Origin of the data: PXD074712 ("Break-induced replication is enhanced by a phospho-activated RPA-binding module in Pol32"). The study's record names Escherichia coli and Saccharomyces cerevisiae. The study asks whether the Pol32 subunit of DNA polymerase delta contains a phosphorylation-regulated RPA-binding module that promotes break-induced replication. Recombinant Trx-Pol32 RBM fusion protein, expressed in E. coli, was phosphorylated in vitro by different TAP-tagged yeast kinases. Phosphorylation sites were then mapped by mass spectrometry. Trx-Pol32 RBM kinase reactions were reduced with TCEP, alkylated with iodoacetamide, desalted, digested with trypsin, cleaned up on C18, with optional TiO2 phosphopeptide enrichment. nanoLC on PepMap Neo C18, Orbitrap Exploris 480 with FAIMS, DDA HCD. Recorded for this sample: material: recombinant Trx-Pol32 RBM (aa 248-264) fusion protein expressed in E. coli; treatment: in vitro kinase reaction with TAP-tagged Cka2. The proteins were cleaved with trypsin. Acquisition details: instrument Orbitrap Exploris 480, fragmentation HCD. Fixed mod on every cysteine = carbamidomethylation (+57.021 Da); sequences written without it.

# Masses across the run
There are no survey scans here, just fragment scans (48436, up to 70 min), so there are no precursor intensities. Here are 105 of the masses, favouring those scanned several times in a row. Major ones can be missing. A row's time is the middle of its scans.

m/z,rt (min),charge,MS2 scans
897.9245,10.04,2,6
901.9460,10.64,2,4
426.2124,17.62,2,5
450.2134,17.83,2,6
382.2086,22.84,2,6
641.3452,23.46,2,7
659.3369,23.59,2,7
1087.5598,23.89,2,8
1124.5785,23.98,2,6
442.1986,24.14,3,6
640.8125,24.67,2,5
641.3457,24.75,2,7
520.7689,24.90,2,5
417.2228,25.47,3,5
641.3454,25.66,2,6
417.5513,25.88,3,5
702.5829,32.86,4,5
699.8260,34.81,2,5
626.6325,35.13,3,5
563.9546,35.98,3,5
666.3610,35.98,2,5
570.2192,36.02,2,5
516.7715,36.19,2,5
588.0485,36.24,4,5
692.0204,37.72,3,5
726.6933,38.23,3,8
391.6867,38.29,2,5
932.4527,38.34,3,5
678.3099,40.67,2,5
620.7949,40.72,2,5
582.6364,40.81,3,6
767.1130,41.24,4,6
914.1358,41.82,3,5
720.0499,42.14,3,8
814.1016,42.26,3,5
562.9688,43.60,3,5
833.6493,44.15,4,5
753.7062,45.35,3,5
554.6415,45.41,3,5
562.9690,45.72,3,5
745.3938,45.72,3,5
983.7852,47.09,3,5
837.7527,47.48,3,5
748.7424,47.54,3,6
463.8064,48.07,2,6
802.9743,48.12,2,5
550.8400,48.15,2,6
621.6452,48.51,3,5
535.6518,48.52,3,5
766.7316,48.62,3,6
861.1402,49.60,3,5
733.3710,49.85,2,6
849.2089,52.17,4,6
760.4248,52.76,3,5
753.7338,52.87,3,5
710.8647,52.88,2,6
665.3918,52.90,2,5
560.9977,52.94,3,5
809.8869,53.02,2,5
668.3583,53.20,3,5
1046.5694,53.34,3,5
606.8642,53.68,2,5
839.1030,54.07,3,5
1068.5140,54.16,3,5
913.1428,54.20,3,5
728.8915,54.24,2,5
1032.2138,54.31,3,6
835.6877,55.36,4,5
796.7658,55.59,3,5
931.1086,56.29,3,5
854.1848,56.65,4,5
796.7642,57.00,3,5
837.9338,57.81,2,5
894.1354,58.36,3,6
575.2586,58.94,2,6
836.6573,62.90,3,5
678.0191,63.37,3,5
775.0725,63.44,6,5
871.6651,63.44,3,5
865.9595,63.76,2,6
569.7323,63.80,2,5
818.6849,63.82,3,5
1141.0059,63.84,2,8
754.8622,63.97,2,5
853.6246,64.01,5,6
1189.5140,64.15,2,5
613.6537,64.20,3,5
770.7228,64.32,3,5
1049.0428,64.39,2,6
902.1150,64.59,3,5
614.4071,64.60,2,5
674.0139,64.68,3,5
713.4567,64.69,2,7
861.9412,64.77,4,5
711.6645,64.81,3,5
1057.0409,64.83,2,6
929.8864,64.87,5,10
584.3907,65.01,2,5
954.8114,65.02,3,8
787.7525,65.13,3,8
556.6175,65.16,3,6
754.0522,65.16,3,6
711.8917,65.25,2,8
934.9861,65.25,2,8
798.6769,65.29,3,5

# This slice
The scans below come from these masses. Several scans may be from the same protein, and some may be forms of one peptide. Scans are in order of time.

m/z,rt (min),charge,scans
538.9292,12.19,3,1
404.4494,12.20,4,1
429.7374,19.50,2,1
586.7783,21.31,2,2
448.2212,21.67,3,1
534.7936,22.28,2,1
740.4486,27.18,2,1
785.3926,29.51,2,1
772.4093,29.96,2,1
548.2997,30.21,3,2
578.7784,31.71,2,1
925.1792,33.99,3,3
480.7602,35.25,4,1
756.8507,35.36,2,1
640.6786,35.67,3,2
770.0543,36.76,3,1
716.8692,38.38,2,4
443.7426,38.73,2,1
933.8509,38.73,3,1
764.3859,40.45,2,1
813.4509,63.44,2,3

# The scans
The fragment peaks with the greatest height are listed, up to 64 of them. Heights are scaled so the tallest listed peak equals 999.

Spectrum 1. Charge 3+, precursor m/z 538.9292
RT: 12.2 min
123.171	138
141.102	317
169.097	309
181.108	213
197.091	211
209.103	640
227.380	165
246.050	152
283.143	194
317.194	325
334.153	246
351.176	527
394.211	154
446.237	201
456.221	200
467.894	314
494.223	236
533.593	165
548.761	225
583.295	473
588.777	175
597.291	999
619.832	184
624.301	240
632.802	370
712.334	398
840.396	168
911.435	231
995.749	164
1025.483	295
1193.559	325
Sequence: VNHAPANAQEHEAAR
Match probability: 99%
Next best: none in contention
Protein: Cell division protein ZipA (zipA, Q8X492)
Peak labels: 141.10: internal AP-CO; 169.10: internal AP; 181.11: internal HA-CO; 197.09: b2-NH3; 209.10: internal HA; 283.14: y5-H2O++; 317.19: y3; 334.15: b3-NH3; 351.18: b3; 446.24: y4; 456.22: y8++; 467.89: y13+++; 548.76: y10++; 583.30: y5; 588.78: y11-NH3++; 597.29: y11++; 632.80: y12++; 712.33: y6; 840.40: y7; 911.44: y8; 1025.48: y9; 1193.56: y11

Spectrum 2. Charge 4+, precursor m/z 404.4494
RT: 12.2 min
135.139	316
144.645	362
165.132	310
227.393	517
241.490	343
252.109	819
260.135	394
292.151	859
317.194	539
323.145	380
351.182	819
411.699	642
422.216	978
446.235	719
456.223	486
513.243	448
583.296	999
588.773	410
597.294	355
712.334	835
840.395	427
Same neutral mass as scan 1, at another charge and at about the same time. Recurring here: that scan's b3, y3, y4, y5, y6, y7, y8++ and y11++.
Sequence: VNHAPANAQEHEAAR
Match probability: 99%
Next best: none in contention
Protein: Cell division protein ZipA (zipA, Q8X492)
Peak labels: 252.11: internal NH; 260.14: b5++; 292.15: y5++; 317.19: y3; 323.15: internal NHA; 351.18: b3; 411.70: y7-H2O++; 422.22: b4; 446.24: y4; 456.22: y8++; 513.24: y9++; 583.30: y5; 588.77: y11-NH3++; 597.29: y11++; 712.33: y6; 840.40: y7

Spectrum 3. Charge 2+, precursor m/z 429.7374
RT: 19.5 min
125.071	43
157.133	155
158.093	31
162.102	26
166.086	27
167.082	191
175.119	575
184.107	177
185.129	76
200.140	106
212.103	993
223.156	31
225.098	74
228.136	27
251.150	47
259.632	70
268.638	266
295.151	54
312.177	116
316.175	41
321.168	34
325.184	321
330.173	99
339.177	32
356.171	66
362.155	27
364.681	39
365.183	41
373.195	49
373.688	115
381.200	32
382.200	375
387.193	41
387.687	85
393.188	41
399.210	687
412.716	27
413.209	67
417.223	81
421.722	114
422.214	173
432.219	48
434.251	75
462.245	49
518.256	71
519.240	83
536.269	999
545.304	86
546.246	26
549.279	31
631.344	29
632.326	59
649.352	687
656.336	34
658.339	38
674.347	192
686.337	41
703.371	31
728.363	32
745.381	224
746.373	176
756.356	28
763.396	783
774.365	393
Sequence: LAELQER
Match probability: 95%
Next best: none in contention
Protein: Fumarate reductase flavoprotein subunit (frdA, P00363) (or a close relative)
Peak labels: 157.13: a2; 158.09: y1-NH3; 175.12: y1; 185.13: b2; 364.68: y6-NH3++; 373.20: y6++; 432.22: y3; 545.30: y4; 656.34: y5-H2O; 674.35: y5; 728.36: y6-NH3; 745.38: y6

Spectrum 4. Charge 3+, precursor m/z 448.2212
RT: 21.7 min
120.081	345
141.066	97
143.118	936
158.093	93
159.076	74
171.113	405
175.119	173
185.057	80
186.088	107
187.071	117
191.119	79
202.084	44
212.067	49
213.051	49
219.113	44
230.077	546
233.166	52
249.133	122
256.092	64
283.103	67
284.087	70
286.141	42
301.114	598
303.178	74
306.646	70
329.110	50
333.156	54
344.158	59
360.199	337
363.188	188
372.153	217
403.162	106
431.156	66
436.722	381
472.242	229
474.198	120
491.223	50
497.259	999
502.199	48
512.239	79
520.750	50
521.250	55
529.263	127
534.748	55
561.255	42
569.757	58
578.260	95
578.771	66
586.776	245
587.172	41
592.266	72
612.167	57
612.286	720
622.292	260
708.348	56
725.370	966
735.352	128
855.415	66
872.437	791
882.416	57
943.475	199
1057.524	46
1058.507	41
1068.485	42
Sequence: VADNAFLDHGQR
Match probability: 99%
Next best: none in contention
Protein: Peptidyl-prolyl cis-trans isomerase A (ppiA, P0AFL5)
Peak labels: 120.08: Imm-F; 143.12: a2; 158.09: y1-NH3; 159.08: internal AD-CO; 171.11: b2; 175.12: y1; 186.09: internal NA; 187.07: internal AD; 191.12: internal AF-CO; 202.08: internal DN-CO; 219.11: internal AF; 230.08: internal DN; 249.13: y4++; 286.14: b3; 301.11: internal ADN; 303.18: y2; 306.65: y5++; 333.16: internal NAF; 360.20: y3; 363.19: y6++; 372.15: internal ADNA; 436.72: y7++; 472.24: y8++; 497.26: y4; 529.26: y9++; 578.26: y10-NH3++; 586.78: y10++; 612.29: y5; 622.29: y11++; 708.35: y6-NH3; 725.37: y6; 855.42: y7-NH3; 872.44: y7; 943.48: y8; 1057.52: y9

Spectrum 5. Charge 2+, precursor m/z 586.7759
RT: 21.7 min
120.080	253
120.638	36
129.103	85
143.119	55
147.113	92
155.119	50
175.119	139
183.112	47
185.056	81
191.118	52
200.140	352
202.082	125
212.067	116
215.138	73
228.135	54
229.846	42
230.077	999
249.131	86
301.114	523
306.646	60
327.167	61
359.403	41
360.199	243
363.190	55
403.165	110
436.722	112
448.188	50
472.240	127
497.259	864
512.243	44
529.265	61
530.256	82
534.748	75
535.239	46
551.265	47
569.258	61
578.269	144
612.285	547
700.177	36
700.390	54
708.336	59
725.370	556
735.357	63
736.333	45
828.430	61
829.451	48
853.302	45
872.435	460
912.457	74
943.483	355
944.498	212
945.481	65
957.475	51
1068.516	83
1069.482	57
Against scan 4, this peptide measures about 170.10 Da lighter. Shared peaks include scan 4's y5++, y6, y6++, y7, y7++, y8, y8++ and y9++.
Sequence: DNAFLDHGQR
Match probability: 99%
Next best: none in contention
Protein: Peptidyl-prolyl cis-trans isomerase A (ppiA, P0AFL5)
Peak labels: 120.08: Imm-F; 175.12: y1; 202.08: a2; 212.07: b2-H2O; 230.08: b2; 301.11: b3; 306.65: y5++; 360.20: y3; 363.19: y6++; 436.72: y7++; 448.19: b4; 472.24: y8++; 497.26: y4; 529.27: y9++; 578.27: prec-NH3++; 612.29: y5; 708.34: y6-NH3; 725.37: y6; 872.44: y7; 943.48: y8

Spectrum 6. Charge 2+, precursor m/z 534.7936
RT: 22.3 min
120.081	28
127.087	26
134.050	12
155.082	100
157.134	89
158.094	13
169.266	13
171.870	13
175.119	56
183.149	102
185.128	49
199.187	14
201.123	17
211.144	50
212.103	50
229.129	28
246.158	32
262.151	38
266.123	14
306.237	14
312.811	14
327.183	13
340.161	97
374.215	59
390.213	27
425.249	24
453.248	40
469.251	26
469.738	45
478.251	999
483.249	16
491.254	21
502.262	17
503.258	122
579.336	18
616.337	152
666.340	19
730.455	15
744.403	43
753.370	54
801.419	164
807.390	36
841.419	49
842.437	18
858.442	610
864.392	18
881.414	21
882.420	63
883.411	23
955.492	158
Sequence: LPGGQLEQAR
Match probability: 99%
Next best: none in contention
Protein: Magnesium transport protein CorA (corA, P0ABI6)
Peak labels: 127.09: internal PG-CO; 155.08: internal PG; 158.09: y1-NH3; 175.12: y1; 183.15: a2; 211.14: b2; 212.10: internal PGG; 229.13: y2-NH3; 246.16: y2; 340.16: internal PGGQ; 374.22: y3; 425.25: a5; 453.25: b5; 469.25: y9-H2O++; 469.74: y9-NH3++; 478.25: y9++; 503.26: y4; 616.34: y5; 744.40: y6; 801.42: y7; 841.42: y8-NH3; 858.44: y8; 955.49: y9

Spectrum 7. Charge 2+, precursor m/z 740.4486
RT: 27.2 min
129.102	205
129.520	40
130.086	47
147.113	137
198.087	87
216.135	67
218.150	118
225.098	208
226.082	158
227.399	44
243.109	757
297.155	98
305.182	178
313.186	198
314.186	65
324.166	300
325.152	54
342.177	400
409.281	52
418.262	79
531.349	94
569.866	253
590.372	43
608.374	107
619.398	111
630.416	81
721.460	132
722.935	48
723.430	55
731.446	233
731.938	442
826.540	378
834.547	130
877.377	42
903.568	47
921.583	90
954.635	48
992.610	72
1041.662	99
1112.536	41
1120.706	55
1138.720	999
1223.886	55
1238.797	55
Sequence: QNVPSKPVVILSAK
Match probability: 99%
Next best: none in contention
Protein: Peptidyl-prolyl cis-trans isomerase A (ppiA, P0AFL5)
Peak labels: 129.10: y1-H2O; 130.09: y1-NH3; 147.11: y1; 216.14: internal SK; 218.15: y2; 225.10: b2-H2O; 226.08: b2-NH3; 243.11: b2; 305.18: y3; 313.19: internal PSK; 314.19: a3; 324.17: b3-H2O; 325.15: b3-NH3; 342.18: b3; 409.28: internal PVVI; 418.26: y4; 531.35: y5; 569.87: y11++; 608.37: internal PSKPVV; 619.40: y12++; 630.42: y6; 731.45: prec-H2O++; 731.94: prec-NH3++; 826.54: y8; 954.64: y9; 1041.66: y10; 1120.71: y11-H2O; 1138.72: y11

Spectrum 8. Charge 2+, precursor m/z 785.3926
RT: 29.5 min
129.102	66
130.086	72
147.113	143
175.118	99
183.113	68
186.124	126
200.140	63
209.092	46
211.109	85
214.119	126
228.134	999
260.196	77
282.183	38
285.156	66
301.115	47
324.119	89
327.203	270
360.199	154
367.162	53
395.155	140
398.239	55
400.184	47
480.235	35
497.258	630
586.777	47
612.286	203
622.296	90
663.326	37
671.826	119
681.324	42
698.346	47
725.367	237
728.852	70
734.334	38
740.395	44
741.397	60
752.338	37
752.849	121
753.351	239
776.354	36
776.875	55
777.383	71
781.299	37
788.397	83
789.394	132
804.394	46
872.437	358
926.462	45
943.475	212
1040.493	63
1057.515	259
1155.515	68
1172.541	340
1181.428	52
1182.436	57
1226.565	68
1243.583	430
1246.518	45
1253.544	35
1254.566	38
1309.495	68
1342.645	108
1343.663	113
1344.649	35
Compared with scan 4, this peptide measures about 227.13 Da heavier. Shared peaks include that scan's y4, y5, y6, y7, y8, y9, y10++ and y11++. Shifted by that mass: that scan's b2 to 398.24 (b4 here).
Sequence: INVADNAFLDHGQR
Match probability: 99%
Next best: none in contention
Protein: Peptidyl-prolyl cis-trans isomerase A (ppiA, P0AFL5)
Peak labels: 175.12: y1; 186.12: internal NV-CO; 200.14: a2; 211.11: b2-NH3; 214.12: internal NV; 228.13: b2; 285.16: internal NVA; 301.12: internal ADN; 327.20: b3; 360.20: y3; 398.24: b4; 400.18: internal NVAD; 480.24: y4-NH3; 497.26: y4; 586.78: y10++; 612.29: y5; 622.30: y11++; 671.83: y12++; 681.32: b7-NH3; 698.35: b7; 725.37: y6; 728.85: y13++; 776.88: prec-NH3++; 777.38: prec-NH3++ iso1; 872.44: y7; 943.48: y8; 1040.49: y9-NH3; 1057.52: y9; 1155.52: y10-NH3; 1172.54: y10; 1226.57: y11-NH3; 1243.58: y11; 1342.65: y12

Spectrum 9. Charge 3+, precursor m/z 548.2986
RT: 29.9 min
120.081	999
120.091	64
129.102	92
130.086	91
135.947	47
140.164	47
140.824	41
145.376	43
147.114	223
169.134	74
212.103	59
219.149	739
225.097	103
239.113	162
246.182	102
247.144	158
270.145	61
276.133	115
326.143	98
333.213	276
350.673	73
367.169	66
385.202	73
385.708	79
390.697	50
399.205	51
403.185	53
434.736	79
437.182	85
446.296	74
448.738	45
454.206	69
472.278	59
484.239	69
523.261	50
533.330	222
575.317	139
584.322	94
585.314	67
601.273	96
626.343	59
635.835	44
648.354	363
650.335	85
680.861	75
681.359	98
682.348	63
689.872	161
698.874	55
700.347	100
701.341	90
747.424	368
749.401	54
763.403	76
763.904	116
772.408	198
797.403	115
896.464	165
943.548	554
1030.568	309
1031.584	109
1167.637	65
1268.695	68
Sequence: VFQTHSPVVDSISVK
Match probability: 99%
Next best: none in contention
Protein: Large ribosomal subunit protein bL19 (rplS, P0A7K8)
Peak labels: 120.08: Imm-F; 129.10: y1-H2O; 130.09: y1-NH3; 147.11: y1; 219.15: a2; 225.10: internal HS; 239.11: internal TH; 246.18: y2; 247.14: b2; 276.13: internal FQ; 333.21: y3; 350.67: b6++; 399.21: b7++; 403.19: internal DSIS; 446.30: y4; 448.74: b8++; 454.21: internal QTHS; 472.28: y9++; 533.33: y5; 575.32: y11-H2O++; 584.32: y11++; 626.34: y12-NH3++; 648.35: y6; 689.87: y13-H2O++; 698.87: y13++; 700.35: b6; 747.42: y7; 763.40: y14-H2O++; 763.90: y14-NH3++; 772.41: y14++; 797.40: b7; 896.46: b8; 943.55: y9; 1030.57: y10; 1167.64: y11; 1268.70: y12

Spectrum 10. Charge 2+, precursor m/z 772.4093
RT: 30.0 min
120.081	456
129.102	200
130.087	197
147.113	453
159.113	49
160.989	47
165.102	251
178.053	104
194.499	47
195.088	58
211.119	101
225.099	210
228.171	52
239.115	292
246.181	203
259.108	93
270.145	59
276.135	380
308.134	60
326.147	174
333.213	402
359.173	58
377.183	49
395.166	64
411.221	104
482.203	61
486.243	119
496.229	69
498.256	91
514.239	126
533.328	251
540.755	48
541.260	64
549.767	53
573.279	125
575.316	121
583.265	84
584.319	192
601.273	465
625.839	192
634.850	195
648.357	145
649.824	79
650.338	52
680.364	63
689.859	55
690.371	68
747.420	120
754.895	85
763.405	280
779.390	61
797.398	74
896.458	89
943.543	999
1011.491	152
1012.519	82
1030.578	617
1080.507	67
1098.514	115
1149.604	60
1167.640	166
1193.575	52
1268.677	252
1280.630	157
Compared with scan 9, the neutral mass is about 99.07 Da lighter. Shared peaks include that scan's y5, y6, y7, y9, y10, y11, y11++ and y12. Moved by the same mass: that scan's b6 to 601.27 (b5 here), b8 to 797.40 (b7 here).
Sequence: FQTHSPVVDSISVK
Match probability: 99%
Next best: none in contention
Protein: Large ribosomal subunit protein bL19 (rplS, P0A7K8)
Peak labels: 120.08: Imm-F; 129.10: y1-H2O; 130.09: y1-NH3; 147.11: y1; 211.12: internal TH-CO; 225.10: internal HS; 228.17: y2-H2O; 239.12: internal TH; 246.18: y2; 259.11: b2-NH3; 276.14: b2; 308.13: internal THS-H2O; 326.15: internal THS; 333.21: y3; 359.17: b3-H2O; 377.18: b3; 411.22: internal PVVD; 486.24: a4; 496.23: b4-H2O; 498.26: internal PVVDS; 514.24: b4; 533.33: y5; 540.76: b10-H2O++; 541.26: b10-NH3++; 549.77: b10++; 573.28: a5; 575.32: y11-H2O++; 583.27: b5-H2O; 584.32: y11++; 601.27: b5; 625.84: y12-H2O++; 634.85: y12++; 648.36: y6; 649.82: b12++; 689.86: y13-H2O++; 690.37: y13-NH3++; 747.42: y7; 763.41: prec-H2O++; 779.39: b7-H2O; 797.40: b7; 896.46: b8; 943.54: y9; 1011.49: b9; 1030.58: y10; 1080.51: b10-H2O; 1098.51: b10; 1167.64: y11; 1193.58: b11-H2O; 1268.68: y12; 1280.63: b12-H2O

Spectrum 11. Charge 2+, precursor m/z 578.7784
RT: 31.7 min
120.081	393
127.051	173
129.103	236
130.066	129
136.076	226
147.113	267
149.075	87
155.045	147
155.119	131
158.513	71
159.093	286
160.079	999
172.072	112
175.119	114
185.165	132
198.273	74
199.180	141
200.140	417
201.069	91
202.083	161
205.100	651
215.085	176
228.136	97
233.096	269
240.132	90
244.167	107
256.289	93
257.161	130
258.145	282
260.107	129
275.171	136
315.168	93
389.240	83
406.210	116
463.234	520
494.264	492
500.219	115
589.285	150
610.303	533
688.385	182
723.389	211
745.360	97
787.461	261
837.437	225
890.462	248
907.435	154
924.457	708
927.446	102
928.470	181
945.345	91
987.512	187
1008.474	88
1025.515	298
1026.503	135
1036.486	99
Sequence: MTSNLFGMQK
Match probability: 99%
Next best: none in contention
Protein: Uncharacterized protein YibQ (yibQ, P37691)
Peak labels: 120.08: Imm-F; 129.10: y1-H2O; 147.11: y1; 200.14: internal NL-CO; 202.08: internal SN; 205.10: a2; 215.09: b2-H2O; 228.14: internal NL; 233.10: b2; 257.16: y2-H2O; 258.15: y2-NH3; 260.11: internal MQ; 275.17: y2; 315.17: internal SNL; 406.21: y3; 463.23: y4; 610.30: y5; 723.39: y6; 837.44: y7; 907.44: y8-NH3; 924.46: y8; 1008.47: y9-NH3; 1025.52: y9

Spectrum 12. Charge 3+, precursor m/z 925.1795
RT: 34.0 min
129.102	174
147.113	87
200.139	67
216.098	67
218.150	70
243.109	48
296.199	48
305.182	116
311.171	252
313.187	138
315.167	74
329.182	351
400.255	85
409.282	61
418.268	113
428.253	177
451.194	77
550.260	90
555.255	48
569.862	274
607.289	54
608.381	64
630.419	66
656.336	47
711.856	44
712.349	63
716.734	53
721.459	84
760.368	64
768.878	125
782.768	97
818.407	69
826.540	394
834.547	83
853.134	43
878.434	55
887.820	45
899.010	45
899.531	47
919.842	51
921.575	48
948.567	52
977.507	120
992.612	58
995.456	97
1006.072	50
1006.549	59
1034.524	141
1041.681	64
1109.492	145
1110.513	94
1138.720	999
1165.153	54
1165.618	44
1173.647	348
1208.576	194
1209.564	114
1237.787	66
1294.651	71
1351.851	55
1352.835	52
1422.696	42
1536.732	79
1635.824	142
Relative to scan 7, this peptide measures about 1293.63 Da heavier. Recurring here: scan 7's y2, y3, y4, y6, y8, y10, y11 and y11++. Shifted by that mass: that scan's b2 to 1536.73 (b14 here), b3 to 1635.82 (b15 here).
Sequence: ISQVPTHDVGPYQNVPSKPVVILSAK
Match probability: 99%
Next best: none in contention
Protein: Peptidyl-prolyl cis-trans isomerase A (ppiA, P0AFL5)
Peak labels: 129.10: y1-H2O; 147.11: y1; 200.14: y2-H2O; 216.10: internal SQ; 218.15: y2; 243.11: internal QN; 296.20: internal PVV; 305.18: y3; 311.17: b3-H2O; 313.19: internal PSK; 315.17: internal SQV; 329.18: b3; 400.26: y4-H2O; 409.28: internal PVVI; 418.27: y4; 428.25: b4; 451.19: internal PTHD; 550.26: internal PTHDV; 569.86: y11++; 607.29: internal PTHDVG; 608.38: internal PSKPVV; 630.42: y6; 711.86: b13++; 760.37: b14-NH3++; 768.88: b14++; 818.41: b15++; 826.54: y8; 878.43: b8; 899.01: y17++; 948.57: y18++; 977.51: b9; 1006.07: y19++; 1034.52: b10; 1041.68: y10; 1138.72: y11; 1165.15: y22-NH3++; 1173.65: y22++; 1237.79: y12; 1294.65: b12; 1351.85: y13; 1422.70: b13; 1536.73: b14; 1635.82: b15

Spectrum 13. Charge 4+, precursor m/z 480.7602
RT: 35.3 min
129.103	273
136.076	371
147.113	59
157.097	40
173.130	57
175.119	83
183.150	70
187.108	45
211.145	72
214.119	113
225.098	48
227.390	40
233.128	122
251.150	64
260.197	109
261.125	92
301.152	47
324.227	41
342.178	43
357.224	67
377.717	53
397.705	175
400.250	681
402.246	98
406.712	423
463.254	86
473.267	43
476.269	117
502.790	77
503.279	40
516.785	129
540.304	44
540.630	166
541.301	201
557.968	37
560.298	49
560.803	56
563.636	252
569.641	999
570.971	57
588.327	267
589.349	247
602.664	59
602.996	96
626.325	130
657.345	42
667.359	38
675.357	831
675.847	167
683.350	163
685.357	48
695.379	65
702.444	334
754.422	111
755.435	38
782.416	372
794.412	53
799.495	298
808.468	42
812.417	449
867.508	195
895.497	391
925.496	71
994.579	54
Sequence: GGVSLRPGDGVIHSWLNR
Match probability: 99%
Next best: none in contention
Protein: Aconitate hydratase B (acnB, P36683)
Peak labels: 129.10: internal GV-CO; 157.10: internal GV; 175.12: y1; 187.11: internal VS; 214.12: b3; 225.10: internal HS; 251.15: internal IH; 301.15: b4; 357.22: internal SLR; 397.71: y6-H2O++; 402.25: y3; 406.71: y6++; 463.25: y7++; 540.63: y14+++; 541.30: y9++; 569.64: y15+++; 588.33: y4; 602.66: y16+++; 603.00: y16+++ iso1; 657.35: y5-H2O; 675.36: y5; 675.85: y12++; 794.41: y6-H2O; 812.42: y6; 925.50: y7

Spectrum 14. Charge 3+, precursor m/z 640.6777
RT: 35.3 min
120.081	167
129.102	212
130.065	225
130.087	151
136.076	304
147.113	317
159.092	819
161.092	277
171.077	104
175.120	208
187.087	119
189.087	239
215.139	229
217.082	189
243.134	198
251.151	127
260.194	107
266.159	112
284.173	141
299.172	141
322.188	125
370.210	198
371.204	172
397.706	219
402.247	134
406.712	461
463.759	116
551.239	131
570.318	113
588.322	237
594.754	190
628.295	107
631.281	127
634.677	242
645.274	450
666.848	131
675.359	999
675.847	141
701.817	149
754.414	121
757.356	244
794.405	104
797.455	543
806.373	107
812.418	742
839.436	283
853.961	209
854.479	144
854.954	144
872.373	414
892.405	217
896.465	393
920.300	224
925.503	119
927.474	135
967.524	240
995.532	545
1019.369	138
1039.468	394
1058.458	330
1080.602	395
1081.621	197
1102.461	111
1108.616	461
Same neutral mass as scan 13, in a different charge state and at about the same time. The peaks in common include scan 13's y1, y3, y4, y5, y6, y6++, y7 and y12++.
Sequence: GGVSLRPGDGVIHSWLNR
Match probability: 99%
Next best: none in contention
Protein: Aconitate hydratase B (acnB, P36683)
Peak labels: 159.09: Imm-W; 175.12: y1; 251.15: internal IH; 397.71: y6-H2O++; 402.25: y3; 406.71: y6++; 570.32: y4-H2O; 588.32: y4; 634.68: prec-H2O+++; 675.36: y5; 675.85: y12++; 794.41: y6-H2O; 812.42: y6; 839.44: b9; 853.96: y15++; 896.47: b10; 925.50: y7; 995.53: b11; 1108.62: b12

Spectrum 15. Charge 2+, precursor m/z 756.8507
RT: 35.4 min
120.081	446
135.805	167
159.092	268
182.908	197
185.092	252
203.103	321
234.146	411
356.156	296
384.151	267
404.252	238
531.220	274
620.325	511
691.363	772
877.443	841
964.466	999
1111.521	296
Sequence: ETGNFSWASEGISK
Match probability: 99%
Next best: none in contention
Protein: Small ribosomal subunit protein eS8A (RPS8A, P0CX39, Saccharomyces cerevisiae)
Peak labels: 120.08: Imm-F; 159.09: Imm-W; 203.10: a2; 234.15: y2; 384.15: b4-H2O; 404.25: y4; 531.22: b5-H2O; 620.33: y6; 691.36: y7; 877.44: y8; 964.47: y9

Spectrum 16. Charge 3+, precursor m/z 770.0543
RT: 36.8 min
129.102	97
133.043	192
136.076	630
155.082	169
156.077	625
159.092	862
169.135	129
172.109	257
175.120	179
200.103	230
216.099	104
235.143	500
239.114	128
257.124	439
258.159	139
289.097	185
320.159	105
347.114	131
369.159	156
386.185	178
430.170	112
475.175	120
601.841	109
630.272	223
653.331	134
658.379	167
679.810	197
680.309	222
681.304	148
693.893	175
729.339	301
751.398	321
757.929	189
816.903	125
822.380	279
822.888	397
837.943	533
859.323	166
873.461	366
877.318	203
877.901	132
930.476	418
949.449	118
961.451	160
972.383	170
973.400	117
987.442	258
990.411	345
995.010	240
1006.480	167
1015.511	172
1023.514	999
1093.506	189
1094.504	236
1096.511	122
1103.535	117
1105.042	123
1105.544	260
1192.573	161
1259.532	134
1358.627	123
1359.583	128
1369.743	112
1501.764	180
Sequence: VYGENACQALFQSRPEAIVR
Match probability: 99%
Next best: none in contention
Protein: Uncharacterized tRNA/rRNA methyltransferase YfiF (yfiF, P0AGJ6)
Peak labels: 133.04: Imm-C(cam); 136.08: Imm-Y; 175.12: y1; 235.14: a2; 320.16: b3; 601.84: y10++; 658.38: y11++; 693.89: y12++; 757.93: y13++; 837.94: y14++; 873.46: y15++; 930.48: y16++; 961.45: b17++; 995.01: y17++; 1023.51: y18++; 1105.04: y19++; 1105.54: y19++ iso1; 1369.74: y12-NH3

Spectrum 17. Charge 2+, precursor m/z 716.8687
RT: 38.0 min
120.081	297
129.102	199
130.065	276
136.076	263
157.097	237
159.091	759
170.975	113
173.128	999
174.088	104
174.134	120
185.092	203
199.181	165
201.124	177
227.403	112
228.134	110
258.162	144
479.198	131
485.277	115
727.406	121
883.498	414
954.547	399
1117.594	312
Sequence: SPMYAGVIEGVGPR
Match probability: 90%
Next best: none in contention
Protein: tRNA uridine 5-carboxymethylaminomethyl modification enzyme MnmG (mnmG, Q8XAY0)
Peak labels: 136.08: Imm-Y; 157.10: a2; 185.09: b2; 228.13: internal AGV; 479.20: b4; 485.28: y5; 727.41: y7; 883.50: y9; 954.55: y10; 1117.59: y11

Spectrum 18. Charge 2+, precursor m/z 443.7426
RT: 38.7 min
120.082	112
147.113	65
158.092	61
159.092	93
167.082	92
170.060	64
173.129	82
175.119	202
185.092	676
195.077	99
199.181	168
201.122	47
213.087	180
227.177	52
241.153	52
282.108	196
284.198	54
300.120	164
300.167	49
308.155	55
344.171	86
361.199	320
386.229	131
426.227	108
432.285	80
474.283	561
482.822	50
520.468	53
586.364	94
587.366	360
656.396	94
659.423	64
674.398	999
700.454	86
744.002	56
Sequence: DPSLIWR
Match probability: 99%
Next best: none in contention
Protein: Anaerobic ribonucleoside-triphosphate reductase-activating protein (nrdG, P0A9N9)
Peak labels: 158.09: y1-NH3; 159.09: Imm-W; 173.13: internal SL-CO; 175.12: y1; 185.09: a2; 195.08: b2-H2O; 199.18: internal LI-CO; 201.12: internal SL; 213.09: b2; 227.18: internal LI; 282.11: b3-H2O; 300.12: b3; 344.17: y2-NH3; 361.20: y2; 386.23: y6++; 474.28: y3; 587.37: y4; 674.40: y5

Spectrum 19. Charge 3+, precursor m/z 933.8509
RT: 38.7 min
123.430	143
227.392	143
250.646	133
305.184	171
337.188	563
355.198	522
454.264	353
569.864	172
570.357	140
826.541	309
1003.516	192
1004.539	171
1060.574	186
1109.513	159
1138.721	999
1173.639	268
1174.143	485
Sequence: [Delta:H(2)C(2)]-ISQVPTHDVGPYQNVPSKPVVILSAK
Match probability: 40%
Next best: something else (60%)
Protein: Peptidyl-prolyl cis-trans isomerase A (ppiA, P0AFL5), if the peptide is right
Peak labels: 305.18: y3; 337.19: b3-H2O; 355.20: b3; 454.26: b4; 569.86: y11++; 826.54: y8; 1003.52: b9; 1138.72: y11; 1173.64: y22++; 1174.14: y22++ iso1

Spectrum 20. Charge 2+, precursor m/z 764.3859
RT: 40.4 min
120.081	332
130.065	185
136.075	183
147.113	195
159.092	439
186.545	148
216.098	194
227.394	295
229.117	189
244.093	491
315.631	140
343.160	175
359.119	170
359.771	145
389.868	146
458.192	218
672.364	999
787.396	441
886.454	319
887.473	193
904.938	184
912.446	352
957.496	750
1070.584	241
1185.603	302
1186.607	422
Sequence: GDAVDIAVDPIEGTR
Match probability: 99%
Next best: none in contention
Protein: Fructose-1,6-bisphosphatase 1 class 2 (glpX, P0A9C9)
Peak labels: 216.10: a3; 229.12: internal DI; 244.09: b3; 343.16: b4; 458.19: b5; 672.36: y6; 787.40: y7; 886.45: y8; 957.50: y9; 1070.58: y10; 1185.60: y11; 1186.61: y11 iso1

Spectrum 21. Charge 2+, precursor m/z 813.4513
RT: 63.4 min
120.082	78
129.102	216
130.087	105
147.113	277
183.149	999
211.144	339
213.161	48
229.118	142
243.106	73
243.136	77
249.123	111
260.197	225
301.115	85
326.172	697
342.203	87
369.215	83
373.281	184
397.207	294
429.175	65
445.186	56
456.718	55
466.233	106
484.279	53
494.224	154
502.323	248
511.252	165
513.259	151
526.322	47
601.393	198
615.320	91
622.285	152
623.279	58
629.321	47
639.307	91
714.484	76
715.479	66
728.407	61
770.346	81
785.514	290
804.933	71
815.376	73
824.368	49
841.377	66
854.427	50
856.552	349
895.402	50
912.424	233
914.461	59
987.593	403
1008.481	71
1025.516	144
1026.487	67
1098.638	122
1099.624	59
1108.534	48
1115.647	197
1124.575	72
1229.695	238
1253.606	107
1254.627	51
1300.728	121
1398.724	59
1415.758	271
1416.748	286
Sequence: PLDANQMAALVELLK
Match probability: 99%
Next best: none in contention
Protein: Aconitate hydratase B (acnB, P36683)
Peak labels: 129.10: y1-H2O; 130.09: y1-NH3; 147.11: y1; 183.15: a2; 211.14: b2; 213.16: internal LV; 229.12: internal LD; 243.11: internal NQ; 243.14: internal EL; 260.20: y2; 301.12: internal DAN; 326.17: b3; 342.20: internal LVE; 369.22: a4; 373.28: y3; 397.21: b4; 429.18: internal DANQ; 445.19: internal ANQM; 494.22: b5-NH3; 502.32: y4; 511.25: b5; 601.39: y5; 622.29: b6-NH3; 639.31: b6; 714.48: y6; 770.35: b7; 785.51: y7; 804.93: prec-NH3++; 824.37: b8-NH3; 841.38: b8; 856.55: y8; 895.40: b9-NH3; 912.42: b9; 987.59: y9; 1008.48: b10-NH3; 1025.52: b10; 1115.65: y10; 1124.58: b11; 1229.70: y11; 1253.61: b12; 1300.73: y12; 1398.72: y13-NH3; 1415.76: y13

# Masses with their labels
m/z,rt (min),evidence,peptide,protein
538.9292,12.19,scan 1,VNHAPANAQEHEAAR,zipA
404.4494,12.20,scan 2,VNHAPANAQEHEAAR,zipA
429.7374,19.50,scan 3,LAELQER,frdA (or a close relative)
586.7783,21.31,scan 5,DNAFLDHGQR,ppiA
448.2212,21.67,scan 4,VADNAFLDHGQR,ppiA
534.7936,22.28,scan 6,LPGGQLEQAR,corA
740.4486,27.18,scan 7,QNVPSKPVVILSAK,ppiA
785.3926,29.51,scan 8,INVADNAFLDHGQR,ppiA
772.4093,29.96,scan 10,FQTHSPVVDSISVK,rplS
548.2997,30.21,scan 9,VFQTHSPVVDSISVK,rplS
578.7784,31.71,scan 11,MTSNLFGMQK,yibQ
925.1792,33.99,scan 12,ISQVPTHDVGPYQNVPSKPVVILSAK,ppiA
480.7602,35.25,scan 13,GGVSLRPGDGVIHSWLNR,acnB
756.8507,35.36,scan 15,ETGNFSWASEGISK,RPS8A
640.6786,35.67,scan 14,GGVSLRPGDGVIHSWLNR,acnB
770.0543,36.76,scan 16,VYGENACQALFQSRPEAIVR,yfiF
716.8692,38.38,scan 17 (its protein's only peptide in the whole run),SPMYAGVIEGVGPR,mnmG (rests on one peptide)
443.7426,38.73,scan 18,DPSLIWR,nrdG
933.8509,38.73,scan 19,[Delta:H(2)C(2)]-ISQVPTHDVGPYQNVPSKPVVILSAK (only a guess),"ppiA, if the peptide is right"
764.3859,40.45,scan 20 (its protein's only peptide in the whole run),GDAVDIAVDPIEGTR,glpX (rests on one peptide)
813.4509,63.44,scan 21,PLDANQMAALVELLK,acnB

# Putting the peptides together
- Scans 4, 5, 7, 8 and 12: 5 peptides of Peptidyl-prolyl cis-trans isomerase A (ppiA, P0AFL5). These scans cover residues 129-142 and 162-187 of its 190 residues. Scan 19 may belong here too.
- Scans 9 and 10: 2 peptides of Large ribosomal subunit protein bL19 (rplS, P0A7K8). These scans cover residues 73-87 of its 115 residues.
- Scans 13, 14 and 21: 2 peptides of Aconitate hydratase B (acnB, P36683). These scans cover residues 21-35 and 468-485 of its 865 residues.